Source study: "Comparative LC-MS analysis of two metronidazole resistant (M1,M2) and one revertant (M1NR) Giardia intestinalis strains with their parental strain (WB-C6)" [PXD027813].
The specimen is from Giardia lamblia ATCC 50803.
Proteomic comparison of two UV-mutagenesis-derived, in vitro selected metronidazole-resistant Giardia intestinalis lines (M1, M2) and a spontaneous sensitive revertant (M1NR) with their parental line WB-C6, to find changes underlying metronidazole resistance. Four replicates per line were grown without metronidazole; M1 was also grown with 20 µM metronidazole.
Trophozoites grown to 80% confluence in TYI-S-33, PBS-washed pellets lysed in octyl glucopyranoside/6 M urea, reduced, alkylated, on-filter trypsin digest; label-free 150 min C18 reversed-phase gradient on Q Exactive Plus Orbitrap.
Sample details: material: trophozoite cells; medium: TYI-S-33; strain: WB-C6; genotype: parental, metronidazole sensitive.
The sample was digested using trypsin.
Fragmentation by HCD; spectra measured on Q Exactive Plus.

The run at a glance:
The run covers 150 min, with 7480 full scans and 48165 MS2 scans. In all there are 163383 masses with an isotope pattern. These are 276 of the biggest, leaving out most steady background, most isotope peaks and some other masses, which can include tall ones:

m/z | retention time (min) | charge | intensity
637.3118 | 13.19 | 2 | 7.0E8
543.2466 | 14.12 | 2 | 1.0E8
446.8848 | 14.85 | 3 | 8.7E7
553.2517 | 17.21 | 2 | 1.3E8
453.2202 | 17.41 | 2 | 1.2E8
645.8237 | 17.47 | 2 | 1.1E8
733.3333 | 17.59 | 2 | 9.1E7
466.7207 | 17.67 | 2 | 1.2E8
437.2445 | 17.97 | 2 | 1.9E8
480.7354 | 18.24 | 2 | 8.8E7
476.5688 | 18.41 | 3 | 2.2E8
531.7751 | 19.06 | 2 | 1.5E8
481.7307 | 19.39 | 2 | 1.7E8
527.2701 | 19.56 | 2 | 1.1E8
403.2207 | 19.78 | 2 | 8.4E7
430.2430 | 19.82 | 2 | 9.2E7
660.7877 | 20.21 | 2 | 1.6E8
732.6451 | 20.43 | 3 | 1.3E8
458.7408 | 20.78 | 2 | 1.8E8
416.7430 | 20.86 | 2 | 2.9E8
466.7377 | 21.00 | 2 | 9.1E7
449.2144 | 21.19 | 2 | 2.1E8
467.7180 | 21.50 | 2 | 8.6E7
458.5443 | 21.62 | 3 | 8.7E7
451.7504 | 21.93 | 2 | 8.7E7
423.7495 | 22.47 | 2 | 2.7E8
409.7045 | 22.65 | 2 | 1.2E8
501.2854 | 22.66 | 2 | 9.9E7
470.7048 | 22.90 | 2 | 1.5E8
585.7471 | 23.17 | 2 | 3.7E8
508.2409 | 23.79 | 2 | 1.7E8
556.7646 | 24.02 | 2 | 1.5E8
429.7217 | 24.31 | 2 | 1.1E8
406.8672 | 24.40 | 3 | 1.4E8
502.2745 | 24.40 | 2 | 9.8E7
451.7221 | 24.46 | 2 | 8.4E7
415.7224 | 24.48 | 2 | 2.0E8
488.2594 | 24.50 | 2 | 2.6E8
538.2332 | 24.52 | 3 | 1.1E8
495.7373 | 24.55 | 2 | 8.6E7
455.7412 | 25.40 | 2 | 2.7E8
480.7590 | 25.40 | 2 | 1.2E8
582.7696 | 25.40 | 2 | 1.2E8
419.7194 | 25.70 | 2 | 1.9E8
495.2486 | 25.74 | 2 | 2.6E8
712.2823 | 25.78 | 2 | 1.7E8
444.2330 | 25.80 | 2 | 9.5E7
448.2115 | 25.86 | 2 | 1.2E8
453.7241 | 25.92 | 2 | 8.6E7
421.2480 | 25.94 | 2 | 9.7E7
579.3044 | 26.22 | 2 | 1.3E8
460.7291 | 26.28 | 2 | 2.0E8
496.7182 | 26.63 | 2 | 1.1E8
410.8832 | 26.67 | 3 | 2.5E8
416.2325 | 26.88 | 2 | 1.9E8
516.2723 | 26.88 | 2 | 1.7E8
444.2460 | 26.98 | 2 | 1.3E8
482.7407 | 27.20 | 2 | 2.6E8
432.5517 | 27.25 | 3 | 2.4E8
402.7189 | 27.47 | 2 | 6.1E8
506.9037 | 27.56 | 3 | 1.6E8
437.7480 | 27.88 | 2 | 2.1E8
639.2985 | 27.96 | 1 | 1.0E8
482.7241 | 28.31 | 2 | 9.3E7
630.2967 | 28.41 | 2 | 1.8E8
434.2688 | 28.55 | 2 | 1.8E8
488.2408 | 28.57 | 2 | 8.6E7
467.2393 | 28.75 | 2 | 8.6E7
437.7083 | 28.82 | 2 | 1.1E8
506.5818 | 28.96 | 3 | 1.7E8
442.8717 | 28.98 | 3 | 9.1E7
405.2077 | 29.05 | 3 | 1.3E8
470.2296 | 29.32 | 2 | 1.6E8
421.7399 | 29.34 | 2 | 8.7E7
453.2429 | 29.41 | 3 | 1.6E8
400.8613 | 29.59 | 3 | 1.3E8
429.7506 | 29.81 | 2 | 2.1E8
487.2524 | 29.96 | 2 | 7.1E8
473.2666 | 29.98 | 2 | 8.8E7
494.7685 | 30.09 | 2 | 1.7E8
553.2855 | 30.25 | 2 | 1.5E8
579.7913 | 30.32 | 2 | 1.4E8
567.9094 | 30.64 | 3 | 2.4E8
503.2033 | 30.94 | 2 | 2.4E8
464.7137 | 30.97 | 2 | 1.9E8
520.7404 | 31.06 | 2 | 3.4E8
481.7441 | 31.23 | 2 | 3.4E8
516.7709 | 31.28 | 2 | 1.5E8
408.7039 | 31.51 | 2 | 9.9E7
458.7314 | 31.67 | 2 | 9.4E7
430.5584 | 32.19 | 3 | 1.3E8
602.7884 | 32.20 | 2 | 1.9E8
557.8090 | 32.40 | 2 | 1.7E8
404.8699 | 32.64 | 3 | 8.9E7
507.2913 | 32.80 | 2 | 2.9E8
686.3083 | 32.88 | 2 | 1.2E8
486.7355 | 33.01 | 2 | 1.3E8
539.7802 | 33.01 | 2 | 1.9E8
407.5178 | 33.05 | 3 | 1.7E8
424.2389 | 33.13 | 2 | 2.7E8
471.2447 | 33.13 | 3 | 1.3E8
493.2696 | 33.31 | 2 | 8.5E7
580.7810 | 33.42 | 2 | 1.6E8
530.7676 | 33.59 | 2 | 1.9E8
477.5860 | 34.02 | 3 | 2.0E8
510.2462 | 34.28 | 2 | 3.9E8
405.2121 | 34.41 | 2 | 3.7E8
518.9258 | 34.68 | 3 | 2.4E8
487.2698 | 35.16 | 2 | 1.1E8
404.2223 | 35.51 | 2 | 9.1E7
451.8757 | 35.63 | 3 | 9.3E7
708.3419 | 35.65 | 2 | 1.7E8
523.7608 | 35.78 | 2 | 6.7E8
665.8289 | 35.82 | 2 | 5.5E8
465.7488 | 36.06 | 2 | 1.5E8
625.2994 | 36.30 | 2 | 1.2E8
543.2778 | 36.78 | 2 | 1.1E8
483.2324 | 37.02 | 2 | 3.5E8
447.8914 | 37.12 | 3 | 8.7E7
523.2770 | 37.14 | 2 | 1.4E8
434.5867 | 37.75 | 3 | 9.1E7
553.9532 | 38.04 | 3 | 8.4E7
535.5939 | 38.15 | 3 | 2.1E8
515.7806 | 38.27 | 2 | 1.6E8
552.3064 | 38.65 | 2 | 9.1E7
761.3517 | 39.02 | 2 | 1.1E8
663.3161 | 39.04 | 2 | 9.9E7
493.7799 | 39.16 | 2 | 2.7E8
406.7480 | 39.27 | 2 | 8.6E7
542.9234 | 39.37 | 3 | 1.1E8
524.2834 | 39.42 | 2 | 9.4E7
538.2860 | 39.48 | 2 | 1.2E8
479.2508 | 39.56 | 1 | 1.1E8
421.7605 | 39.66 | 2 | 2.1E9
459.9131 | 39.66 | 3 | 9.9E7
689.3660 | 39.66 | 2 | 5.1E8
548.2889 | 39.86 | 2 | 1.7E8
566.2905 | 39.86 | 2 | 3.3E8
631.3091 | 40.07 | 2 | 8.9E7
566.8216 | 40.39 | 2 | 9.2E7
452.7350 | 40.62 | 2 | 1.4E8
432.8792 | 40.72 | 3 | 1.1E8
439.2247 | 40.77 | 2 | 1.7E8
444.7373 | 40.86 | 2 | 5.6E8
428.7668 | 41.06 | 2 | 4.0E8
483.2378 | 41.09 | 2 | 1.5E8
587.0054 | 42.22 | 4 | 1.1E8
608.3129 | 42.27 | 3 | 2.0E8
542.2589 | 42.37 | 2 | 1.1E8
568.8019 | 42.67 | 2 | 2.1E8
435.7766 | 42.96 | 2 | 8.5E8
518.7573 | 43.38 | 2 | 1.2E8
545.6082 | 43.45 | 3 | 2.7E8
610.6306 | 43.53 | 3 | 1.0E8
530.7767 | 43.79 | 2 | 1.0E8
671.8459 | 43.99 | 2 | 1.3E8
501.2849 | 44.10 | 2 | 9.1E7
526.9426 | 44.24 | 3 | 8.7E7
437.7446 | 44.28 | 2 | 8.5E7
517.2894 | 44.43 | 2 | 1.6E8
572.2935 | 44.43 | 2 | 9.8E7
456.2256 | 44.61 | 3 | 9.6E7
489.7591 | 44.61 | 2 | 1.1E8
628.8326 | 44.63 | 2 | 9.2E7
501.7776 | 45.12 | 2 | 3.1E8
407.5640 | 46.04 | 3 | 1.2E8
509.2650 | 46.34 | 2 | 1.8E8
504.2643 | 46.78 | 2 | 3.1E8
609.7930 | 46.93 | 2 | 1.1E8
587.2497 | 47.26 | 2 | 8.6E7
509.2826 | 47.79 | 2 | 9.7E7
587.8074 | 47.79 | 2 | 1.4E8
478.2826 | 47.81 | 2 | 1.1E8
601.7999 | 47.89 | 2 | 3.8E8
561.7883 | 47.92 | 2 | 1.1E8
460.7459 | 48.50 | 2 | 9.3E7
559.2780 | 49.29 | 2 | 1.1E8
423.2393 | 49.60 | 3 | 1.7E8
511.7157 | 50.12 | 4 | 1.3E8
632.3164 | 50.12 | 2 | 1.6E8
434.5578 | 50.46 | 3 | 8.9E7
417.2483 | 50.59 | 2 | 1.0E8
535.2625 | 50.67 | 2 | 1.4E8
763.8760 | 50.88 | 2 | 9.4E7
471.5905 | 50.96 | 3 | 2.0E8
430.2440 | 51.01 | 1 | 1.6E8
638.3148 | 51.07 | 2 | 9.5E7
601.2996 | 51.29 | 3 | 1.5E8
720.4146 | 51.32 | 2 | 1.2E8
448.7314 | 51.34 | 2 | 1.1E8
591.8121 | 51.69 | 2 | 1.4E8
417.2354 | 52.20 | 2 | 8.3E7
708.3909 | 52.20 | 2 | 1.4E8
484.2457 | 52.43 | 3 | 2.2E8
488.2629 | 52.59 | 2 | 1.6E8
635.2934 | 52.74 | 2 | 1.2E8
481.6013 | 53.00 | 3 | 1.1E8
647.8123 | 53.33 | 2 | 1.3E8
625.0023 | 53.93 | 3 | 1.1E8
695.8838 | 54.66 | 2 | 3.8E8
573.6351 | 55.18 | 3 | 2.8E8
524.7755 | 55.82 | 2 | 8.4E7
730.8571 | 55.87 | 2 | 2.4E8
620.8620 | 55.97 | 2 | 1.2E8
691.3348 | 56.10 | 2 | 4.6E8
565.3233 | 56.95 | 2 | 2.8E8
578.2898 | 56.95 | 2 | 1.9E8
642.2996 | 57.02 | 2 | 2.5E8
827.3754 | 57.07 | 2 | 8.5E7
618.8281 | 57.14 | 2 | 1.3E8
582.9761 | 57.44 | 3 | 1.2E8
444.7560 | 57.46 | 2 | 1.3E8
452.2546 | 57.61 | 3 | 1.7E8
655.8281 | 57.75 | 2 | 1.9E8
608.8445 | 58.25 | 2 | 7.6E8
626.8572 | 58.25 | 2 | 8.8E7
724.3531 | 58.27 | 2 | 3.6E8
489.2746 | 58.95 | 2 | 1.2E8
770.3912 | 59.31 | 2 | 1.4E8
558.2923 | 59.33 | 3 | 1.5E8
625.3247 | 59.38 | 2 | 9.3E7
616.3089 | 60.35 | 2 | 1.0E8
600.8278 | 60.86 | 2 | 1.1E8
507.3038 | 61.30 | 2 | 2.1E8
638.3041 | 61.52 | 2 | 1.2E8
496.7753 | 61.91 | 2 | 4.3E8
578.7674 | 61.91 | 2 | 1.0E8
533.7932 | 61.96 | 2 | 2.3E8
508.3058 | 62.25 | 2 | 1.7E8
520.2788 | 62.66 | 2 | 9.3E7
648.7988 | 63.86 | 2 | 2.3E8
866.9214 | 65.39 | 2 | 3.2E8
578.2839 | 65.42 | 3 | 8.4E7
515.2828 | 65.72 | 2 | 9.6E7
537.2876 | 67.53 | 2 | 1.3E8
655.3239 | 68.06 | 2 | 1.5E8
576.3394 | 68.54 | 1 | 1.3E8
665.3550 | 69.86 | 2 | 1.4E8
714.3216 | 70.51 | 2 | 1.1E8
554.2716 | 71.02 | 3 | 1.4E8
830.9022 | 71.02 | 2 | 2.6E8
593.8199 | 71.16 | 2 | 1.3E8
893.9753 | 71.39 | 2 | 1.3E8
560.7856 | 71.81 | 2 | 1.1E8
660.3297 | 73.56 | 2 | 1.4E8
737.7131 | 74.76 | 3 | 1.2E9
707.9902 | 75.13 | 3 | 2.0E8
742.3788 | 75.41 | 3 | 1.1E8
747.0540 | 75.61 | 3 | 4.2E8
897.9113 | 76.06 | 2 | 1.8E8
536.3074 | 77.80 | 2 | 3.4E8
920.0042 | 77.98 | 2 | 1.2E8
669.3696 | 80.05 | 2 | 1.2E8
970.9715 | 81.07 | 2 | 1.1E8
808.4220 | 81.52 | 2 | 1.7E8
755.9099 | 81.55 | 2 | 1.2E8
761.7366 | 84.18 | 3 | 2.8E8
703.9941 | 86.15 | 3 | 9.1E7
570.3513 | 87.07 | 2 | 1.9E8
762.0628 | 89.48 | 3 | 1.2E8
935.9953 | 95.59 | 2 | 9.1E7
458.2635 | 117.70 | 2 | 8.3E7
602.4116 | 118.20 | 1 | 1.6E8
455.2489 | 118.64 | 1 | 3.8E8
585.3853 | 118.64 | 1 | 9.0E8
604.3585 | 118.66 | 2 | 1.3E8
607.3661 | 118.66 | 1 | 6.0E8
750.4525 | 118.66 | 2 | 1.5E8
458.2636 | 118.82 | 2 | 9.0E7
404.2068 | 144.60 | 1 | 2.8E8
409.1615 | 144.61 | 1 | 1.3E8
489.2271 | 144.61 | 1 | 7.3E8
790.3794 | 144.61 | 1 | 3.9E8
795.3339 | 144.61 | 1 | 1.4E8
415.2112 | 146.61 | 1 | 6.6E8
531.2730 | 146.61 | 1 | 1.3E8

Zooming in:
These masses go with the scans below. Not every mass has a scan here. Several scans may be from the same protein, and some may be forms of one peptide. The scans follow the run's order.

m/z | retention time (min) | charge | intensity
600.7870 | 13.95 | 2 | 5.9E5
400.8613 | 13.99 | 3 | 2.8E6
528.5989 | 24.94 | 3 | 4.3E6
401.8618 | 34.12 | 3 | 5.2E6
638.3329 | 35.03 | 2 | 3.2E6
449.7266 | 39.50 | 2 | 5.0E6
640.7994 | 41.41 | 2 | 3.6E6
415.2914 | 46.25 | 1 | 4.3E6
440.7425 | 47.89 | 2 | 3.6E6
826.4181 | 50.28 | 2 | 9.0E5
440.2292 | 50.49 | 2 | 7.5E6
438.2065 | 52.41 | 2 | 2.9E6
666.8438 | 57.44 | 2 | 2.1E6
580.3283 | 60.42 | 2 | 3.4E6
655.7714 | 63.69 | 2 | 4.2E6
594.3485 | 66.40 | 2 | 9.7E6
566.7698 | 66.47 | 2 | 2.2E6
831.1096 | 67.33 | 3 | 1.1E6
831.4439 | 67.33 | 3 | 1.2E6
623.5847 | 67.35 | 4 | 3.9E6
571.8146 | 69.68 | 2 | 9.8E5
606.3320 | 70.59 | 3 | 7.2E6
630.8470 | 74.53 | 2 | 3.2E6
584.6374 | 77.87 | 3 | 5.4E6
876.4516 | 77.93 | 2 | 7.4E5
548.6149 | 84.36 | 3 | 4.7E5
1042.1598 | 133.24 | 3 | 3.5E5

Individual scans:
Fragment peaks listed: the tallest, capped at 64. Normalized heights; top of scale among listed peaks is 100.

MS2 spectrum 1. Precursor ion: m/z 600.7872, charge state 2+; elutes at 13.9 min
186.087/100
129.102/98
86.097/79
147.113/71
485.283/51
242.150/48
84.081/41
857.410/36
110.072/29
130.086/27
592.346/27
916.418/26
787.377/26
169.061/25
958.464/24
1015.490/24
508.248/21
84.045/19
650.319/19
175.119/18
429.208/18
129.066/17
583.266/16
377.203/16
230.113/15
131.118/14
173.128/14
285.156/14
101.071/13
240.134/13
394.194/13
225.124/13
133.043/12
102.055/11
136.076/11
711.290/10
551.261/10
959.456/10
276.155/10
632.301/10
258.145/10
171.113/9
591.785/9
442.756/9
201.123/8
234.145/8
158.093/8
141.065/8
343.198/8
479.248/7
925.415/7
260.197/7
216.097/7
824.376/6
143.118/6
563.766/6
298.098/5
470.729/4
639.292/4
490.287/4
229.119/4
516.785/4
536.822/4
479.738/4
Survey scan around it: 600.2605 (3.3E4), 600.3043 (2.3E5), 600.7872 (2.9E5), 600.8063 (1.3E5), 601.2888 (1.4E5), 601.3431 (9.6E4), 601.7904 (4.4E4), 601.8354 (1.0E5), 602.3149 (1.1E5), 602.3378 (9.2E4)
Ions assigned: 147.113 y1, 276.155 y2, 377.203 y3, 490.287 y4, 650.319 y5, 787.377 y6, 394.194 y6²⁺, 916.418 y7, 1015.490 y8, 508.248 y8²⁺, 186.087 b2, 285.156 b3, 551.261 b5, 711.290 b6, 824.376 b7, 925.415 b8, 129.102 y1-H2O, 130.086 y1-NH3, 258.145 y2-H2O, 632.301 y5-H2O, 563.766 y9-NH3²⁺, 169.061 b2-NH3, 158.093 a2, 591.785 parent-H2O²⁺, 201.123 internal VE-CO, 229.119 internal VE, 298.098 internal HC[+57.0215], 84.045 E-H2O immonium, 84.081 K-NH3 immonium, 86.097 L/I immonium, 101.071 Q immonium, 102.055 E immonium, 110.072 H immonium, 133.043 C(cam) immonium
Candidate sequences:
  GQVEHC[+57.0215]ITEK (very high, 99%)

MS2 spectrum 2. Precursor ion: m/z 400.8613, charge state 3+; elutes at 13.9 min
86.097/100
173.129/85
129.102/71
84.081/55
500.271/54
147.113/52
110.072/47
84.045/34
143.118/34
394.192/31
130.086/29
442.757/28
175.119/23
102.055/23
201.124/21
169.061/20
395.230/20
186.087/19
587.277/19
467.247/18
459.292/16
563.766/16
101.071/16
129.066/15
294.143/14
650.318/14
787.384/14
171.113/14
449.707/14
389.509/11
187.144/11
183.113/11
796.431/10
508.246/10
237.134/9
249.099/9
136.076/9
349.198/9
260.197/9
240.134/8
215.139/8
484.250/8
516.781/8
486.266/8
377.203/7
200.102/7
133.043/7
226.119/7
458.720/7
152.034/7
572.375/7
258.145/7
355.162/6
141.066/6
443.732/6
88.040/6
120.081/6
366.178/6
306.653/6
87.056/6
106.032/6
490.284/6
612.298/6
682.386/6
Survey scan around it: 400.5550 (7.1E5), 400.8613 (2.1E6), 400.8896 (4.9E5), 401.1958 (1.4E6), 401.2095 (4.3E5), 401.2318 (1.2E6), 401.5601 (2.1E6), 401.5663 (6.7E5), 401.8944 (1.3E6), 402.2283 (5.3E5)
Same neutral mass as scan 1, in a different charge state and at about the same time. Shared peaks include scan 1's b2, y1, y3, y4, y5, y6, y6²⁺ and y8²⁺.
Ions assigned: 147.113 y1, 377.203 y3, 490.284 y4, 650.318 y5, 787.384 y6, 394.192 y6²⁺, 508.246 y8²⁺, 186.087 b2, 129.102 y1-H2O, 130.086 y1-NH3, 258.145 y2-H2O, 237.134 y4-NH3²⁺, 449.707 y7-H2O²⁺, 563.766 y9-NH3²⁺, 169.061 b2-NH3, 366.178 internal VEH, 84.045 E-H2O immonium, 84.081 K-NH3 immonium, 86.097 L/I immonium, 101.071 Q immonium, 102.055 E immonium, 110.072 H immonium, 133.043 C(cam) immonium
Candidate sequences:
  GQVEHC[+57.0215]ITEK (very high, 99%)

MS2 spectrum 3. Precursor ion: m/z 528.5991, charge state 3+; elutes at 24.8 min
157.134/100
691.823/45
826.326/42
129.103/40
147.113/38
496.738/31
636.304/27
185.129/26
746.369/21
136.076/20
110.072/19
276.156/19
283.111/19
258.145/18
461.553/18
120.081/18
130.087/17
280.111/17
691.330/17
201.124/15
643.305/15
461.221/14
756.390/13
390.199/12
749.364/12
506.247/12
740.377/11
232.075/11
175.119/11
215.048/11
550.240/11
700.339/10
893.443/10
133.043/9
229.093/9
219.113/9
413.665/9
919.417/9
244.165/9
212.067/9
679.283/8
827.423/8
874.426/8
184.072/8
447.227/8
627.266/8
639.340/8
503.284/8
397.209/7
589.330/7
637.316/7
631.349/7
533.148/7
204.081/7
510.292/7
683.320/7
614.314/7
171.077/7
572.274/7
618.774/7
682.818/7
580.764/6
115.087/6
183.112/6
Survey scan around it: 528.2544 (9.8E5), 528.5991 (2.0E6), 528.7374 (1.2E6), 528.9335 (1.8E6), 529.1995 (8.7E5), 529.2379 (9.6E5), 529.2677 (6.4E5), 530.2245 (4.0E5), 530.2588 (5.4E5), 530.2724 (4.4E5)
Ions assigned: 147.113 y1, 276.156 y2, 506.247 y4, 643.305 y5, 756.390 y6, 893.443 y7, 447.227 y7²⁺, 572.274 y9²⁺, 636.304 y11²⁺, 700.339 y12²⁺, 185.129 b2, 129.103 y1-H2O, 130.087 y1-NH3, 258.145 y2-H2O, 691.823 y12-NH3²⁺, 157.134 a2, 110.072 H immonium, 136.076 Y immonium
Candidate sequences:
  AIQGASYHLHTEEK (very high, 99%)

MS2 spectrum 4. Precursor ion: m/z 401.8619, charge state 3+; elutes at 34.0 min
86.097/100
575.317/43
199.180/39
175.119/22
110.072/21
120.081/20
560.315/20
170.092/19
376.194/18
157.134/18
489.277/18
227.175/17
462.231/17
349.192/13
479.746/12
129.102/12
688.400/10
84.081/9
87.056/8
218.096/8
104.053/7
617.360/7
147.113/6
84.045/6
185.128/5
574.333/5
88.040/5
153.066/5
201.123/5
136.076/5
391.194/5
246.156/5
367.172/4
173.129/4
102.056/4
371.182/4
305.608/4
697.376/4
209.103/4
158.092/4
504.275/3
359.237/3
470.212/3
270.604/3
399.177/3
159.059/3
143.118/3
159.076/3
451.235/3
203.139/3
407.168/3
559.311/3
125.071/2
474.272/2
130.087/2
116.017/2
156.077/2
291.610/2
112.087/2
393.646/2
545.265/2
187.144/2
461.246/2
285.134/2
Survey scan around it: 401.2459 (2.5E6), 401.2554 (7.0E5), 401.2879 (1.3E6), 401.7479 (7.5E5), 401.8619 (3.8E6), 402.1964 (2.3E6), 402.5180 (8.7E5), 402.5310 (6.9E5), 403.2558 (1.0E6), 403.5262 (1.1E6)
Ions assigned: 175.119 y1, 376.194 y4, 489.277 y5, 560.315 y6, 697.376 y7, 349.192 y7²⁺, 451.235 y9²⁺, 479.746 y10²⁺, 545.265 y11²⁺, 158.092 y1-NH3, 87.056 a1, 218.096 a2, 157.134 internal AI-CO, 185.128 internal AI, 209.103 internal HA, 285.134 internal FH, 399.177 internal GGFH, 86.097 L/I immonium, 104.053 M immonium, 110.072 H immonium, 112.087 R-NH3 immonium, 120.081 F immonium
Candidate sequences:
  NMGGFHAIGSGR (very high, 99%)

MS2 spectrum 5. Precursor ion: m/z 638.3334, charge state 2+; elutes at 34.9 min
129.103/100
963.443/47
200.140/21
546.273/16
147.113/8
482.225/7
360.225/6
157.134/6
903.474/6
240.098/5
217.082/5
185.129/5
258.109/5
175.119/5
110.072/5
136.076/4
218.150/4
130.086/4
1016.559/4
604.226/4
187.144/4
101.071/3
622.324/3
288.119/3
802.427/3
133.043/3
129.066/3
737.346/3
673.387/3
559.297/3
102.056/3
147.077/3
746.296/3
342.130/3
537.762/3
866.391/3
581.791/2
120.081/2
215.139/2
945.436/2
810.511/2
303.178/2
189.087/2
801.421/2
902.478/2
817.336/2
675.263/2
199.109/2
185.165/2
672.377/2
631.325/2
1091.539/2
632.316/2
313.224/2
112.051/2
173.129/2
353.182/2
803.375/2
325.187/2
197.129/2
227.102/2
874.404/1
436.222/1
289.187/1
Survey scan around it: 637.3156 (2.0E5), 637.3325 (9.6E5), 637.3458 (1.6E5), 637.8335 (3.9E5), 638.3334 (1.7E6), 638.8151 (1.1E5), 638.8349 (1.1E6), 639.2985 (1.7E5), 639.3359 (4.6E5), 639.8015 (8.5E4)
Ions assigned: 147.113 y1, 218.150 y2, 289.187 y3, 360.225 y4, 622.324 y6, 737.346 y7, 866.391 y8, 963.443 y9, 482.225 y9²⁺, 1091.539 y10, 546.273 y10²⁺, 581.791 y11²⁺, 185.129 b2, 313.224 b3, 801.421 b7, 129.103 y1-H2O, 130.086 y1-NH3, 200.140 y2-H2O, 945.436 y9-H2O, 537.762 y10-NH3²⁺, 157.134 a2, 258.109 internal DAA, 342.130 internal PED, 604.226 internal PEDFD, 675.263 internal PEDFDA, 102.056 E immonium, 120.081 F immonium
Candidate sequences:
  IAKPEDFDAAAK (very high, 99%)

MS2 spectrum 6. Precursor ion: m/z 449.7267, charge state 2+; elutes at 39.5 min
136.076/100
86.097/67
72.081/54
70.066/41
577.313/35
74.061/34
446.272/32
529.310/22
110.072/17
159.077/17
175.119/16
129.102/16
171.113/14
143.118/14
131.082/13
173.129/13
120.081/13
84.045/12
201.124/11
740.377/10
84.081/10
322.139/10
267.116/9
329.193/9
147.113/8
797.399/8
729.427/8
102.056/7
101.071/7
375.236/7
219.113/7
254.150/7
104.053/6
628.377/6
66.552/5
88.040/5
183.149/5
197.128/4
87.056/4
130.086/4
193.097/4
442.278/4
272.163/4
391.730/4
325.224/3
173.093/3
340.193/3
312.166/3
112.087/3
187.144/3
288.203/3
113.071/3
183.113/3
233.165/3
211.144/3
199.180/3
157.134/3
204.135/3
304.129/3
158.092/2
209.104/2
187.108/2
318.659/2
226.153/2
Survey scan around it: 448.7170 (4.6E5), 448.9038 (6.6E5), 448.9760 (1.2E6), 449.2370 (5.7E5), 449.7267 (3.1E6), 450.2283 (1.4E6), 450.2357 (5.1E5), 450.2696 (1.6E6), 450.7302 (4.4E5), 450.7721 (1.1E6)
Ions assigned: 175.119 y1, 288.203 y2, 375.236 y3, 446.272 y4, 577.313 y5, 740.377 y6, 797.399 y7, 159.077 b2, 322.139 b3, 158.092 y1-NH3, 304.129 b3-H2O, 74.061 a1, 131.082 a2, 173.129 internal SL-CO, 183.113 internal SL-H2O, 201.124 internal SL, 254.150 internal ASL-H2O, 272.163 internal ASL, 86.097 L/I immonium, 104.053 M immonium, 112.087 R-NH3 immonium, 136.076 Y immonium
Candidate sequences:
  TGYMASLR (very high, 99%)

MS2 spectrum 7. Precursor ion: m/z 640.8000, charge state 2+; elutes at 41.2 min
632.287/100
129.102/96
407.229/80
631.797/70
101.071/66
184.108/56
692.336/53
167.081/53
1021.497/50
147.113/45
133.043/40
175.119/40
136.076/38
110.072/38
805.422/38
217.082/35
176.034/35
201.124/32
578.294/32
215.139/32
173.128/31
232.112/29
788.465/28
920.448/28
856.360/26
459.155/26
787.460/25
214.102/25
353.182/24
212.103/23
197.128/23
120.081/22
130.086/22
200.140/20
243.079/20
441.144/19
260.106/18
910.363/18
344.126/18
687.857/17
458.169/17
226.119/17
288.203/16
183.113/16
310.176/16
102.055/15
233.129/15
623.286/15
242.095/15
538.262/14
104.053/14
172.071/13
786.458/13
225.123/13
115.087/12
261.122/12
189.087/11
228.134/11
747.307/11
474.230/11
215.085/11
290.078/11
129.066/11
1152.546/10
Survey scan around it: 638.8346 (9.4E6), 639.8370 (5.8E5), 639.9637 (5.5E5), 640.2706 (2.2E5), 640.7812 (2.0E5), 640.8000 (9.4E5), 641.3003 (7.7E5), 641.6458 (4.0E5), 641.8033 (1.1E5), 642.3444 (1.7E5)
Ions assigned: 147.113 y1, 310.176 y2, 407.229 y3, 578.294 y5, 692.336 y6, 805.422 y7, 920.448 y8, 1021.497 y9, 1152.546 y10, 260.106 b2, 129.102 y1-H2O, 130.086 y1-NH3, 242.095 b2-H2O, 243.079 b2-NH3, 344.126 b3-NH3, 458.169 b4-H2O, 459.155 b4-NH3, 856.360 b8-H2O, 101.071 a1, 232.112 a2, 631.797 parent-H2O²⁺, 632.287 parent-NH3²⁺, 172.071 internal NG, 184.108 internal NP-CO, 189.087 internal TD-CO, 200.140 internal LN-CO, 212.103 internal NP, 217.082 internal TD, 228.134 internal LN, 233.129 internal PY-CO, 261.122 internal PY, 104.053 M immonium, 136.076 Y immonium
Candidate sequences:
  QMTDLNGNPYK (very high, 99%)

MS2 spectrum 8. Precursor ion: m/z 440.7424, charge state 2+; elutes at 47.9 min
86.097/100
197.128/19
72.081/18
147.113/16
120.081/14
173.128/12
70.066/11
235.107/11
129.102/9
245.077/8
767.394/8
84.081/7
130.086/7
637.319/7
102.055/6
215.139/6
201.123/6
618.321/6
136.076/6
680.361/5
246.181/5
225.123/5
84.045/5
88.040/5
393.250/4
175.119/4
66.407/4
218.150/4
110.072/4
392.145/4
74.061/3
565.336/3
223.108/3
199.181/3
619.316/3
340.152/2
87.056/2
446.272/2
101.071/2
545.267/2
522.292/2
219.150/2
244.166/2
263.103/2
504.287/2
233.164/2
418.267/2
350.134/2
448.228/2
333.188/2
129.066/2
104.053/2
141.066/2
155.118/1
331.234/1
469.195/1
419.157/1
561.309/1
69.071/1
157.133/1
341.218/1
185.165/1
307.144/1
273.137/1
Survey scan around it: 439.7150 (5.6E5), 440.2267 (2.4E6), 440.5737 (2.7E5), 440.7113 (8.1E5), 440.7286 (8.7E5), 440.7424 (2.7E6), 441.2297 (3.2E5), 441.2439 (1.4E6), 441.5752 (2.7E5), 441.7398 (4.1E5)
Ions assigned: 147.113 y1, 218.150 y2, 331.234 y3, 418.267 y4, 565.336 y5, 680.361 y6, 767.394 y7, 201.123 b2, 129.102 y1-H2O, 130.086 y1-NH3, 173.128 a2, 235.107 internal FS, 263.103 internal DF, 350.134 internal SDF, 84.081 K-NH3 immonium, 86.097 L/I immonium, 88.040 D immonium, 120.081 F immonium
Candidate sequences:
  LSDFSLAK (very high, 99%)

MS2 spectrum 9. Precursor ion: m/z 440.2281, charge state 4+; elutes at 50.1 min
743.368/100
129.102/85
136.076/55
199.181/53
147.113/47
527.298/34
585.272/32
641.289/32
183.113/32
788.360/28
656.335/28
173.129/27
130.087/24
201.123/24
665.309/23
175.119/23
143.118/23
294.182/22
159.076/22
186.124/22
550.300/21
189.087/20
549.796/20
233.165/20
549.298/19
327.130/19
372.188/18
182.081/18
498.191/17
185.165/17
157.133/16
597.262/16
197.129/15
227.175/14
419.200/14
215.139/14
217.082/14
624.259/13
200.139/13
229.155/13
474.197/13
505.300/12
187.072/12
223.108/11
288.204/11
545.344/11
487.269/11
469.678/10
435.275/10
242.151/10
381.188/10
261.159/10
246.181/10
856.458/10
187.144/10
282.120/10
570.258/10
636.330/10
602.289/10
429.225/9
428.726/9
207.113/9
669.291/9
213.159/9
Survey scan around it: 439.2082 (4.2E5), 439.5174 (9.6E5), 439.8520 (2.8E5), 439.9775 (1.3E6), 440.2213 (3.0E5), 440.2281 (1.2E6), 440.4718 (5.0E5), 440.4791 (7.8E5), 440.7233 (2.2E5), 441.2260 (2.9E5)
Ions assigned: 147.113 y1, 246.181 y2, 527.298 y5, 656.335 y6, 743.368 y7, 372.188 y7²⁺, 856.458 y8, 428.726 y8²⁺, 187.072 b2, 641.289 b6, 788.360 b7, 129.102 y1-H2O, 130.087 y1-NH3, 229.155 y2-NH3, 549.796 y10-H2O²⁺, 550.300 y10-NH3²⁺, 624.259 b6-NH3, 159.076 a2, 282.120 internal SGH, 327.130 internal PDN, 381.188 internal SGHV, 474.197 internal PDNF, 429.225 y8²⁺ iso1
Candidate sequences:
  DAKPDNFLISESGHVK as its M+1 isotope (very high, 99%)

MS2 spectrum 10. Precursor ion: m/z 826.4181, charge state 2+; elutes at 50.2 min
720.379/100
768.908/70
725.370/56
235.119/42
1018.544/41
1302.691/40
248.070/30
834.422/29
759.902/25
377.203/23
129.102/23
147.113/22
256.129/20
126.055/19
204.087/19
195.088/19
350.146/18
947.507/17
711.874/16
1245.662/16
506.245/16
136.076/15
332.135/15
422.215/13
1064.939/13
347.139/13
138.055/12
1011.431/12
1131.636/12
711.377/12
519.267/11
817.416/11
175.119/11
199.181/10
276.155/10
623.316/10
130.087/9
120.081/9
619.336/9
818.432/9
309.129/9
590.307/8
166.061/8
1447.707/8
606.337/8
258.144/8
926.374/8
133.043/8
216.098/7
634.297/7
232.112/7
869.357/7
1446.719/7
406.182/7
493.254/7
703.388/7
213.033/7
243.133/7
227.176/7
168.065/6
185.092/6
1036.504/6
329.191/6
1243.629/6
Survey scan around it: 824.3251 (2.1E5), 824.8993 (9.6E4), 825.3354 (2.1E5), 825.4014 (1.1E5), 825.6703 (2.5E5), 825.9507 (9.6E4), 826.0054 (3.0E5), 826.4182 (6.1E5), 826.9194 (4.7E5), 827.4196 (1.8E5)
Ions assigned: 147.113 y1, 276.155 y2, 377.203 y3, 506.245 y4, 619.336 y5, 834.422 y7, 947.507 y8, 1018.544 y9, 1131.636 y10, 1245.662 y11, 1302.691 y12, 720.379 y13²⁺, 768.908 y14²⁺, 350.146 b3, 634.297 b6, 129.102 y1-H2O, 130.087 y1-NH3, 258.144 y2-H2O, 711.377 y13-H2O²⁺, 711.874 y13-NH3²⁺, 759.902 y14-H2O²⁺, 332.135 b3-H2O, 185.092 a2, 817.416 parent-H2O²⁺, 195.088 internal HG, 216.098 internal SQ, 235.119 internal PH, 243.133 internal IE, 309.129 internal HGN, 406.182 internal PHGN, 422.215 internal HGNI, 519.267 internal PHGNI, 590.307 internal PHGNIA
Candidate sequences:
  DPHGNIAISQIETEK (very high, 99%)

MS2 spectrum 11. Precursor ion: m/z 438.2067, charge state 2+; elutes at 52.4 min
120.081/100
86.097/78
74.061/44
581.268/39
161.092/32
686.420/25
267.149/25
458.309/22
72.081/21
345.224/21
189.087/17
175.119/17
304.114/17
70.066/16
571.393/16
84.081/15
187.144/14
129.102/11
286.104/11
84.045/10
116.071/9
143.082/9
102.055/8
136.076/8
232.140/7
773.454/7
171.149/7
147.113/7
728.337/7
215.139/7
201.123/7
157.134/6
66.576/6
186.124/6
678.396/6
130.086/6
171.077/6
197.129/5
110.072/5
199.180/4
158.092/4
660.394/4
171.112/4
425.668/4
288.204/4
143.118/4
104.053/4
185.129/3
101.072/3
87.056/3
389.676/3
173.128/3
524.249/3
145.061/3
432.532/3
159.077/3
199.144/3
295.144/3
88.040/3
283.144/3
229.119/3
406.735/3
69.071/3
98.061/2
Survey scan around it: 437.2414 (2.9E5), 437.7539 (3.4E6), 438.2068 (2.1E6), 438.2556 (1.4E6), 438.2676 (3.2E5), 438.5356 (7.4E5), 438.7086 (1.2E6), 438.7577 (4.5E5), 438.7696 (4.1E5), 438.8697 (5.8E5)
Ions assigned: 175.119 y1, 232.140 y2, 524.249 y4, 581.268 y5, 728.337 y6, 295.144 b2, 158.092 y1-NH3, 267.149 a2, 84.045 E-H2O immonium, 102.055 E immonium, 120.081 F immonium, 136.076 Y immonium
Candidate sequences:
  FFGYEGR (high, 85%)

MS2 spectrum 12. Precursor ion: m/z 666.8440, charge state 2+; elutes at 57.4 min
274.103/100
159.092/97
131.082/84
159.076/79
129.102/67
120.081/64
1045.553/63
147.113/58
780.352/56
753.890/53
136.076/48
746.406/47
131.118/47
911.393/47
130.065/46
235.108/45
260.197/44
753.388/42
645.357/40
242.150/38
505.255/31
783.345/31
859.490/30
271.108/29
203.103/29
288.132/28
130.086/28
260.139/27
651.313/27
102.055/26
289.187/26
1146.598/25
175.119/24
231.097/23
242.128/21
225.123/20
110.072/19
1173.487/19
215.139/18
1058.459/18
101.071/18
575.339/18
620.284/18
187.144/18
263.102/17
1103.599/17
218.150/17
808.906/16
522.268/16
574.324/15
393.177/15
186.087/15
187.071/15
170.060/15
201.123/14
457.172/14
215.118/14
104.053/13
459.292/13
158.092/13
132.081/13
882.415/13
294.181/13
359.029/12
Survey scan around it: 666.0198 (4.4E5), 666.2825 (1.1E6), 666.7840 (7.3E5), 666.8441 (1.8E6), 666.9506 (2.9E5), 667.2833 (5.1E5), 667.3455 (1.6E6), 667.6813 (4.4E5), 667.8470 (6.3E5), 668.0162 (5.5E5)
Ions assigned: 147.113 y1, 218.150 y2, 289.187 y3, 459.292 y5, 574.324 y6, 645.357 y7, 746.406 y8, 859.490 y9, 1045.553 y11, 1146.598 y12, 288.132 b2, 129.102 y1-H2O, 130.086 y1-NH3, 201.123 y2-NH3, 260.139 a2, 242.150 internal AVA, 102.055 E immonium, 159.092 W immonium
Candidate sequences:
  WTGELTADAVAAK (very high, 99%)
Probably co-isolated: NASGVC[+57.0215]DEPGEVYDGC[+57.0215]IR/3 at m/z 666.62, with 175.119 y1, 186.087 b2, 505.255 y4, 620.284 y5, 783.345 y6, 882.415 y7

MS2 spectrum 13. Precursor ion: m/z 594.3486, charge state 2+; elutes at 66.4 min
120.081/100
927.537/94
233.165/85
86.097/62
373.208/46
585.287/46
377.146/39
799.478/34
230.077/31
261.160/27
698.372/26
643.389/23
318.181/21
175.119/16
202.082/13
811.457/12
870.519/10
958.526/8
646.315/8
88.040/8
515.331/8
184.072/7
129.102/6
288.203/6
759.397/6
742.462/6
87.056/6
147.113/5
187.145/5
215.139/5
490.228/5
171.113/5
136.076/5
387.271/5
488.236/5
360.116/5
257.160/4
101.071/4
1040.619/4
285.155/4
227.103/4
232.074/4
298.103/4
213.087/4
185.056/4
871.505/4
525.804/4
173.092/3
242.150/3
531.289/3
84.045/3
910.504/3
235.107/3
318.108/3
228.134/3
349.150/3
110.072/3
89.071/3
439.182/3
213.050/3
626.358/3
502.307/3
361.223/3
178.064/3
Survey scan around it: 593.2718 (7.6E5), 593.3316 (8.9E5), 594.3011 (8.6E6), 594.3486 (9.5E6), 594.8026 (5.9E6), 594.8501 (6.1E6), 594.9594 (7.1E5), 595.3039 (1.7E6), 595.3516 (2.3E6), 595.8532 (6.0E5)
Ions assigned: 175.119 y1, 288.203 y2, 387.271 y3, 515.331 y4, 643.389 y5, 742.462 y6, 799.478 y7, 870.519 y8, 927.537 y9, 1040.619 y10, 261.160 b2, 318.181 b3, 626.358 y5-NH3, 910.504 y9-NH3, 233.165 a2, 171.113 internal LG, 228.134 internal VQ, 242.150 internal LGA, 285.155 internal GVQ, 84.045 Q-NH3 immonium, 86.097 L/I immonium, 101.071 Q immonium, 120.081 F immonium
Candidate sequences:
  FLGAGVQQVLR (very high, 99%)
Probably co-isolated: NDFIIPDPEK/2 at m/z 594.30, with 147.113 y1, 230.077 b2, 373.208 y3, 377.146 b3, 488.236 y4, 490.228 b4, 585.287 y5, 698.372 y6, 811.457 y7, 958.526 y8

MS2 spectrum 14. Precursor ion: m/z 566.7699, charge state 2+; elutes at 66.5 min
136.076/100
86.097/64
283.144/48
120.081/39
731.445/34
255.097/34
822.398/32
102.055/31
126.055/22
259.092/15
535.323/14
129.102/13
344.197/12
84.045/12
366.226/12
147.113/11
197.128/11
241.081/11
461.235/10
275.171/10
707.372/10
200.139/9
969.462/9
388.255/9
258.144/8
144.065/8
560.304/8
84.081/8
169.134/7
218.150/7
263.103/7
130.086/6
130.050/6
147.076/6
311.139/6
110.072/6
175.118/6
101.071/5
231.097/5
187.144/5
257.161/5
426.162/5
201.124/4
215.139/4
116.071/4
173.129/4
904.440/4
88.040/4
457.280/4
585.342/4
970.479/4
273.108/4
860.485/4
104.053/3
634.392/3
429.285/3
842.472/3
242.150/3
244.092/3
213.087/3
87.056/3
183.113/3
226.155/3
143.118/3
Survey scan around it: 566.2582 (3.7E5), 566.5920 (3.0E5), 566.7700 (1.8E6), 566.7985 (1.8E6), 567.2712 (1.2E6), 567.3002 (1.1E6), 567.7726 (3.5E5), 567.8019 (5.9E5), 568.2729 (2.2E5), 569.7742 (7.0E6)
Ions assigned: 147.113 y1, 218.150 y2, 461.235 y4, 560.304 y5, 707.372 y6, 822.398 y7, 969.462 y8, 311.139 b2, 426.162 b3, 129.102 y1-H2O, 130.086 y1-NH3, 200.139 y2-H2O, 201.124 y2-NH3, 283.144 a2, 84.045 E-H2O immonium, 84.081 K-NH3 immonium, 87.056 N immonium, 88.040 D immonium, 102.055 E immonium, 120.081 F immonium, 136.076 Y immonium
Candidate sequences:
  YFDFVNEAK (very high, 99%)

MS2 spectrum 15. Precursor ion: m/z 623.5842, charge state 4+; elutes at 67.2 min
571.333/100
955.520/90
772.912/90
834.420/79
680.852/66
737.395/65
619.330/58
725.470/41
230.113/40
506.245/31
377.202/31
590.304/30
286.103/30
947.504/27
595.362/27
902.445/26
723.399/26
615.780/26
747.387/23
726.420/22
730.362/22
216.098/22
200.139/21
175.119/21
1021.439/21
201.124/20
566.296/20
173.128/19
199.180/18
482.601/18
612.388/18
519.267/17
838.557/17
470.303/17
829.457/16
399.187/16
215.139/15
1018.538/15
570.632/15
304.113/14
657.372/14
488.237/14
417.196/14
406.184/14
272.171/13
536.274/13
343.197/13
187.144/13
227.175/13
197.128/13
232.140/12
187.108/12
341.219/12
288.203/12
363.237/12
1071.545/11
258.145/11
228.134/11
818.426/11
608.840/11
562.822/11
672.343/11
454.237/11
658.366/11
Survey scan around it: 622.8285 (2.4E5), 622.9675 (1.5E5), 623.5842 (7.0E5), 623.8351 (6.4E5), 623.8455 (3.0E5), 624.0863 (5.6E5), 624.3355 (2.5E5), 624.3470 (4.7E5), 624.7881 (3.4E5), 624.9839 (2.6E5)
Compared with scan 10, this peptide measures about 839.49 Da heavier. The peaks in common include that scan's y3, y4, y5, y7, y8 and y9.
Ions assigned: 377.202 y3, 506.245 y4, 619.330 y5, 747.387 y6, 834.420 y7, 947.504 y8, 1018.538 y9, 230.113 b2, 343.197 b3, 955.520 b8, 680.852 b12²⁺, 454.237 b12³⁺, 737.395 b13²⁺, 772.912 b14²⁺, 829.457 b15²⁺, 258.145 y2-H2O, 488.237 y4-H2O, 730.362 y6-NH3, 672.343 b12-NH3²⁺, 173.128 internal IS-CO, 199.180 internal LL-CO, 200.139 internal NI-CO, 201.124 internal IS, 216.098 internal SQ, 227.175 internal LL, 228.134 internal NI, 406.184 internal PHGN, 519.267 internal PHGNI, 590.304 internal PHGNIA
Candidate sequences:
  TQLLLDRDPHGNIAISQIETEK (very high, 99%)

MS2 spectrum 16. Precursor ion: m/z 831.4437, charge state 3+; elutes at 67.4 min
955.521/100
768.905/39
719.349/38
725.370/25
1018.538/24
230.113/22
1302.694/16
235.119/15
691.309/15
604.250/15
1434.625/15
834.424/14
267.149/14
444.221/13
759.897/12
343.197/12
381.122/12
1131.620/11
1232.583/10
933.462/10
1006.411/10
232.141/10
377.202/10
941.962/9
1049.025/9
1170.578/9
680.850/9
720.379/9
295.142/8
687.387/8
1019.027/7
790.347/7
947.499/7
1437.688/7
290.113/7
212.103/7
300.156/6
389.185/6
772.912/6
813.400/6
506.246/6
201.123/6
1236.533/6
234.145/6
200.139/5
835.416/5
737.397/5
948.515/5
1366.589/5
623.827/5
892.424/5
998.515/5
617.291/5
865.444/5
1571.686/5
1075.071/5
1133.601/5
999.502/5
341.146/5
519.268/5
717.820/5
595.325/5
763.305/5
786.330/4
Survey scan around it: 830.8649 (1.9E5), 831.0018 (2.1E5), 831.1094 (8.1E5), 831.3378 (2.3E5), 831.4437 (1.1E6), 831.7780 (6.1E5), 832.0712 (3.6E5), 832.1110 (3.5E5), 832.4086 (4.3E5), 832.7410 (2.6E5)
Ions assigned: 377.202 y3, 506.246 y4, 834.424 y7, 947.499 y8, 1018.538 y9, 1131.620 y10, 1302.694 y12, 720.379 y13²⁺, 768.905 y14²⁺, 1075.071 y19²⁺, 230.113 b2, 343.197 b3, 955.521 b8, 595.325 b10²⁺, 623.827 b11²⁺, 680.850 b12²⁺, 737.397 b13²⁺, 772.912 b14²⁺, 759.897 y14-H2O²⁺, 212.103 b2-H2O, 201.123 internal IS, 235.119 internal PH, 519.268 internal PHGNI
Candidate sequences:
  TQLLLDRDPHGNIAISQIETEK as its M+1 isotope (very high, 99%)

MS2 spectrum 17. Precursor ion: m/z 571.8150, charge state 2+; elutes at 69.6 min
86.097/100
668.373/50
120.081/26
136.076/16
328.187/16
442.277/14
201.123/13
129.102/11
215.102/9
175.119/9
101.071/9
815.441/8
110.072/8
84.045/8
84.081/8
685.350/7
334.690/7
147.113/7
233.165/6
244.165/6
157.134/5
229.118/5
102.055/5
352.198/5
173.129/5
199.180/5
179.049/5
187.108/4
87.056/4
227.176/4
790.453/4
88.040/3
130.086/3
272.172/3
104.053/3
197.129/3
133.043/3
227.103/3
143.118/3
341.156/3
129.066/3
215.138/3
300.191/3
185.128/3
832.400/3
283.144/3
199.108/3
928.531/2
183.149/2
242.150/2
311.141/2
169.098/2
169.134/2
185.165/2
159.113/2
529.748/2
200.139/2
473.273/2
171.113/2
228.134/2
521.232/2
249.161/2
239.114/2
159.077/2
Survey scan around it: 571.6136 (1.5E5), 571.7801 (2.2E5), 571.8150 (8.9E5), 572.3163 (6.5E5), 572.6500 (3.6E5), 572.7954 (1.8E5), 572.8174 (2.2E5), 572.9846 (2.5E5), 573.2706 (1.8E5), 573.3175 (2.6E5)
Ions assigned: 175.119 y1, 442.277 y4, 668.373 y6, 334.690 y6²⁺, 815.441 y7, 928.531 y8, 215.102 b2, 328.187 b3, 187.108 a2, 300.191 a3, 143.118 internal VA-CO, 169.134 internal PV-CO, 171.113 internal VA, 197.129 internal PV, 199.108 internal PE-CO, 201.123 internal DL-CO, 227.103 internal PE, 229.118 internal DL, 84.045 E-H2O immonium, 86.097 L/I immonium, 88.040 D immonium, 102.055 E immonium, 120.081 F immonium
Candidate sequences:
  VDLFPEPVAR (very high, 98%)

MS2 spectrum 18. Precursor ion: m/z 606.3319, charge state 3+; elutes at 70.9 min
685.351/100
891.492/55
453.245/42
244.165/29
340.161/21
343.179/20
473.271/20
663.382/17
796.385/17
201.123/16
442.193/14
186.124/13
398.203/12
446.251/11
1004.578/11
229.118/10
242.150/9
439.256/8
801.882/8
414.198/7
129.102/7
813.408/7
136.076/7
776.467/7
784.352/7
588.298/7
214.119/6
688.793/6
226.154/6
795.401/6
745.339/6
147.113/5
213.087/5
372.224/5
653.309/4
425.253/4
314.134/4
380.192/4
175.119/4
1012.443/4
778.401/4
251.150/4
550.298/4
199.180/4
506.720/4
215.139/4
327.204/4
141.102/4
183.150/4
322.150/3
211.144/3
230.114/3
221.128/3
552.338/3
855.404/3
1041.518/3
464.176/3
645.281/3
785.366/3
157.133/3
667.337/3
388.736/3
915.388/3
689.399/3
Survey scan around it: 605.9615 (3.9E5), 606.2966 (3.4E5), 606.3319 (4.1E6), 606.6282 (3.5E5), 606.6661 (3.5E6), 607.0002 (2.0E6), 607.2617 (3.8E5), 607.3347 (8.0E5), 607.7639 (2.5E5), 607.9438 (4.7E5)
Ions assigned: 147.113 y1, 244.165 y2, 372.224 y4, 473.271 y5, 588.298 y6, 685.351 y7, 343.179 y7²⁺, 813.408 y8, 1041.518 y10, 340.161 b3, 453.245 b4, 550.298 b5, 663.382 b6, 776.467 b7, 388.736 b7²⁺, 891.492 b8, 446.251 b8²⁺, 1004.578 b9, 129.102 y1-H2O, 226.154 y2-H2O, 667.337 y7-H2O, 795.401 y8-H2O, 796.385 y8-NH3, 398.203 y8-H2O²⁺, 322.150 b3-H2O, 778.401 b15-H2O²⁺, 425.253 a4, 183.150 internal LP-CO, 201.123 internal LD-CO, 211.144 internal LP, 213.087 internal PD, 229.118 internal LD, 230.114 internal TGA, 242.150 internal IQ, 251.150 internal HL, 314.134 internal PDT, 439.256 internal PLLD, 442.193 internal QPDT, 552.338 internal PLLDI
Candidate sequences:
  TTHLPLLDIQPDTGAPK (very high, 99%)

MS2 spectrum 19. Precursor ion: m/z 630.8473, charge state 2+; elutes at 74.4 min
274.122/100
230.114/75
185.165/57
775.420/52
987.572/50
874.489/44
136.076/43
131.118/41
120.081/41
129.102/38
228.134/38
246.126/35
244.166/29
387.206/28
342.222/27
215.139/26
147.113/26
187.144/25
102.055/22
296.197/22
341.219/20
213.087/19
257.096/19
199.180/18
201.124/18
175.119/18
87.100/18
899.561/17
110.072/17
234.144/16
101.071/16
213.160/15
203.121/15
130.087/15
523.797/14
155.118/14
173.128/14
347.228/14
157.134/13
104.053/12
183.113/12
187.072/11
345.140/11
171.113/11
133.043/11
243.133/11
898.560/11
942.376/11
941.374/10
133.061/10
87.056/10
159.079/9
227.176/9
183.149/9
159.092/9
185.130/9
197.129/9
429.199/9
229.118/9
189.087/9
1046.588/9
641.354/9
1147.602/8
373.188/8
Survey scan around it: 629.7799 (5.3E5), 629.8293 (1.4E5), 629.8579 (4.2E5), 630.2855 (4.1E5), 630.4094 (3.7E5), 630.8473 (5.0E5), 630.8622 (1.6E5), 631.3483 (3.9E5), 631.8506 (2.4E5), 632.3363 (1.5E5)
Ions assigned: 147.113 y1, 234.144 y2, 347.228 y3, 775.420 y7, 874.489 y8, 987.572 y9, 1147.602 y10, 274.122 b2, 387.206 b3, 129.102 y1-H2O, 130.087 y1-NH3, 246.126 a2, 373.188 internal C[+57.0215]LV, 429.199 internal GEEI, 102.055 E immonium, 133.043 C(cam) immonium
Candidate sequences:
  IC[+57.0215]LVGEEILSK (very high, 99%)

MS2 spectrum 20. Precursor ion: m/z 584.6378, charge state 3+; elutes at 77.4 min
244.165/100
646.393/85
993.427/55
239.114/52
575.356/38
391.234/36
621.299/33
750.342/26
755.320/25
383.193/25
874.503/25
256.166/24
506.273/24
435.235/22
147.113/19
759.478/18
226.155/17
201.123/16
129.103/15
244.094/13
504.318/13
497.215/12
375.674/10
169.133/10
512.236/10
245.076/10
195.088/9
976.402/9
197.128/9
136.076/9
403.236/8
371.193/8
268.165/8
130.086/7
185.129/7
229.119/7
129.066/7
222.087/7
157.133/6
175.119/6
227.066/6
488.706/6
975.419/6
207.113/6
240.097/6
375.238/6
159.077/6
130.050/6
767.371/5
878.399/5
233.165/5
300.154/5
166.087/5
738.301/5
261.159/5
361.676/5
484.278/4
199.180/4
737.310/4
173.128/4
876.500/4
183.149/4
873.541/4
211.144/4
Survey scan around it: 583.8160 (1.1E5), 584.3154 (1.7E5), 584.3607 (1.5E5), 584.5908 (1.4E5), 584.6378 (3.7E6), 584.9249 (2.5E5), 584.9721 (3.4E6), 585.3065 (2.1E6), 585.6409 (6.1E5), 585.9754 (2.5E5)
Ions assigned: 147.113 y1, 244.165 y2, 391.234 y3, 504.318 y4, 575.356 y5, 646.393 y6, 759.478 y7, 874.503 y8, 239.114 b2, 435.235 b4, 506.273 b5, 621.299 b6, 750.342 b7, 375.674 b7²⁺, 878.399 b8, 993.427 b9, 497.215 b9²⁺, 129.103 y1-H2O, 130.086 y1-NH3, 226.155 y2-H2O, 975.419 b9-H2O, 976.402 b9-NH3, 488.706 b9-NH3²⁺, 157.133 internal IA-CO, 169.133 internal PV-CO, 185.129 internal IA, 197.128 internal PV, 201.123 internal DI-CO, 227.066 internal DE-H2O, 229.119 internal DI, 233.165 internal LF-CO, 244.094 internal QD, 245.076 internal DE, 256.166 internal IAA, 261.159 internal LF, 268.165 internal PVA, 300.154 internal DIA, 371.193 internal DIAA, 383.193 internal PVAD, 403.236 internal AALF, 512.236 internal PVADE
Candidate sequences:
  THPVADEQDIAALFPK (very high, 99%)

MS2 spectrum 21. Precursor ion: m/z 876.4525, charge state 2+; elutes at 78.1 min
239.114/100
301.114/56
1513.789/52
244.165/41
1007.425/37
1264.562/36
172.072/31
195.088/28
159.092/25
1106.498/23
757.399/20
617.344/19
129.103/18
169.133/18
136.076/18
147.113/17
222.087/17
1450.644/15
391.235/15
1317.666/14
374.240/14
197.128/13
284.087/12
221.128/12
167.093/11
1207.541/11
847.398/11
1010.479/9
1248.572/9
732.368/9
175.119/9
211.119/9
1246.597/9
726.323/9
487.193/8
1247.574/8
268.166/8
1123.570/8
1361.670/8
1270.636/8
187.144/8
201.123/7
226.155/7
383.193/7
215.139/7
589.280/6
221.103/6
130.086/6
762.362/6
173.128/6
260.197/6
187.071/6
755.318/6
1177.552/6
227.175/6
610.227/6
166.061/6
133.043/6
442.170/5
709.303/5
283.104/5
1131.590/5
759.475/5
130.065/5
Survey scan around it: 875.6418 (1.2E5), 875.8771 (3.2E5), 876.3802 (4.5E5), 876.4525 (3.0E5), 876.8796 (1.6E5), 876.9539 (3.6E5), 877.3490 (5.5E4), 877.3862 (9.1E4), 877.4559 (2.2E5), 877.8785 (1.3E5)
The same neutral mass as scan 20, at another charge. Shared peaks include scan 20's b2, y1, y2, y3 and y7.
Ions assigned: 147.113 y1, 244.165 y2, 391.235 y3, 759.475 y7, 1317.666 y12, 1513.789 y14, 757.399 y14²⁺, 239.114 b2, 1177.552 b11, 589.280 b11²⁺, 1361.670 b13, 129.103 y1-H2O, 130.086 y1-NH3, 226.155 y2-H2O, 221.103 b2-H2O, 211.119 a2, 268.166 internal PVA, 383.193 internal PVAD
Candidate sequences:
  THPVADEQDIAALFPK (very high, 99%)

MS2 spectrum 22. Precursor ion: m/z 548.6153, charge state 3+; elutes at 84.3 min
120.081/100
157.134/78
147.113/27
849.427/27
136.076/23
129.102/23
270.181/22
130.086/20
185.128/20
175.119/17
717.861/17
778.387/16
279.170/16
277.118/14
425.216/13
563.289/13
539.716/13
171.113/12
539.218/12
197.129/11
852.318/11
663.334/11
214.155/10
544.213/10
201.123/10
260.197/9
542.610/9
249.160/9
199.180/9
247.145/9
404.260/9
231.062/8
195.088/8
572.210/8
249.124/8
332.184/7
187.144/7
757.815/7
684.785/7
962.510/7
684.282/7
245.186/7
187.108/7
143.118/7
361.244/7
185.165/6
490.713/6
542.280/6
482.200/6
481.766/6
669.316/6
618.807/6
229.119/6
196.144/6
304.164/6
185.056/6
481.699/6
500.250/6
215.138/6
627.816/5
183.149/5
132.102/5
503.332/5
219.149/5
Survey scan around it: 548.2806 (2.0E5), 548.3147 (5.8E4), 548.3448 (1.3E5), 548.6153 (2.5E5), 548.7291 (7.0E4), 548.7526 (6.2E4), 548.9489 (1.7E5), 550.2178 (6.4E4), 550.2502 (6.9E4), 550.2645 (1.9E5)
Ions assigned: 175.119 y1, 404.260 y3, 503.332 y4, 332.184 y5²⁺, 778.387 y6, 849.427 y7, 425.216 y7²⁺, 962.510 y8, 563.289 y9²⁺, 627.816 y10²⁺, 618.807 y10-H2O²⁺, 500.250 b4-H2O, 214.155 a2, 542.280 parent-H2O³⁺, 542.610 parent-NH3³⁺, 120.081 F immonium, 136.076 Y immonium
Candidate sequences:
  QLFEYLADC[+57.0215]VTKR as its M+1 isotope (very high, 99%)

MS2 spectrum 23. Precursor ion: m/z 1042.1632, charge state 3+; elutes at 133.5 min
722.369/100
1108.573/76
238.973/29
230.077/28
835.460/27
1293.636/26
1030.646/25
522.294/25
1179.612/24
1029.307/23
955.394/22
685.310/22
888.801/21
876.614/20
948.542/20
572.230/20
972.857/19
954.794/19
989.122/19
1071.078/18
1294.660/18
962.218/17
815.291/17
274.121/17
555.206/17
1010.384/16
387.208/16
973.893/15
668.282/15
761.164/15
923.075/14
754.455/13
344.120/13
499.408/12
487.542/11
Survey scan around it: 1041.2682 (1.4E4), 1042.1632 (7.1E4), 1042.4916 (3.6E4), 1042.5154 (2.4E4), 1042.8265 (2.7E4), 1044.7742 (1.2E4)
Ions assigned: 522.294 y4, 722.369 y6, 835.460 y7, 948.542 y8, 1108.573 y9, 1179.612 y10, 1293.636 y11, 230.077 b2, 344.120 b3, 572.230 b5, 685.310 b6, 555.206 b5-NH3, 668.282 b6-NH3, 274.121 internal IC[+57.0215], 387.208 internal IIC[+57.0215]
Candidate sequences:
  DNNLDIIC[+57.0215]IIGGDDSNTNAC[+57.0215]LLAEDFLK as its M+1 isotope (high, 90%)

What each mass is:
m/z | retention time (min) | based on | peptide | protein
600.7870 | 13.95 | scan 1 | GQVEHC[+57.0215]ITEK | non-specific serine/threonine protein kinase (A8BB37)
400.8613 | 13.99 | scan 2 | GQVEHC[+57.0215]ITEK | non-specific serine/threonine protein kinase (A8BB37)
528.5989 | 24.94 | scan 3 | AIQGASYHLHTEEK | GL50803_14993
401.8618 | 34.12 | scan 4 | NMGGFHAIGSGR | GL50803_14993
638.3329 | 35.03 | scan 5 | IAKPEDFDAAAK | GL50803_14993
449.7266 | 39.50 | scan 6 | TGYMASLR | GL50803_14993
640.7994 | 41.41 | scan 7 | QMTDLNGNPYK | GL50803_14993
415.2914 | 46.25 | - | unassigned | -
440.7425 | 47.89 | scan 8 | LSDFSLAK | non-specific serine/threonine protein kinase (A8BB37)
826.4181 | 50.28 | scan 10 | DPHGNIAISQIETEK | GL50803_14993
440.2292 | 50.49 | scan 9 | DAKPDNFLISESGHVK as its M+1 isotope | non-specific serine/threonine protein kinase (A8BB37)
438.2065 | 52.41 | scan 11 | FFGYEGR | GL50803_14993
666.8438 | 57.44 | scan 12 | WTGELTADAVAAK | GL50803_14993
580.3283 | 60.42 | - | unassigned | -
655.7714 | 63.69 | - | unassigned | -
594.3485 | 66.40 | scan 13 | FLGAGVQQVLR | GL50803_14993
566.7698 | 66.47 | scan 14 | YFDFVNEAK | non-specific serine/threonine protein kinase (A8BB37)
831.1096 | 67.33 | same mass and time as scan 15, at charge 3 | TQLLLDRDPHGNIAISQIETEK | GL50803_14993
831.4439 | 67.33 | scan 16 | TQLLLDRDPHGNIAISQIETEK as its M+1 isotope | GL50803_14993
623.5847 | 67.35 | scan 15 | TQLLLDRDPHGNIAISQIETEK | GL50803_14993
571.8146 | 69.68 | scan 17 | VDLFPEPVAR | non-specific serine/threonine protein kinase (A8BB37)
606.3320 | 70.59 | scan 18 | TTHLPLLDIQPDTGAPK | GL50803_14993
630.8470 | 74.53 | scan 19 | IC[+57.0215]LVGEEILSK | GL50803_14993
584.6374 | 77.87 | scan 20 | THPVADEQDIAALFPK | GL50803_14993
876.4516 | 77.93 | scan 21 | THPVADEQDIAALFPK | GL50803_14993
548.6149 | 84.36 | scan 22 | QLFEYLADC[+57.0215]VTKR as its M+1 isotope | GL50803_14993
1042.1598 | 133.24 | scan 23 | DNNLDIIC[+57.0215]IIGGDDSNTNAC[+57.0215]LLAEDFLK as its M+1 isotope | GL50803_14993

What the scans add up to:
- Scans 1, 2, 8, 9, 14 and 17: 5 peptides of non-specific serine/threonine protein kinase (GL50803_008587, A8BB37). These scans cover residues 114-123, 166-175, 197-220 and 418-426 of its 482 residues.
- Scans 3, 4, 5, 6, 7, 10, 11, 12, 13, 15, 16, 18, 19, 20, 21, 22 and 23: 15 peptides of Pyrophosphate--fructose 6-phosphate 1-phosphotransferase (GL50803_14993, E2RU81). These scans cover residues 18-64, 131-142, 145-156, 160-187, 267-277, 283-295, 333-345, 363-395, 409-415, 443-450 and 486-496 of its 544 residues.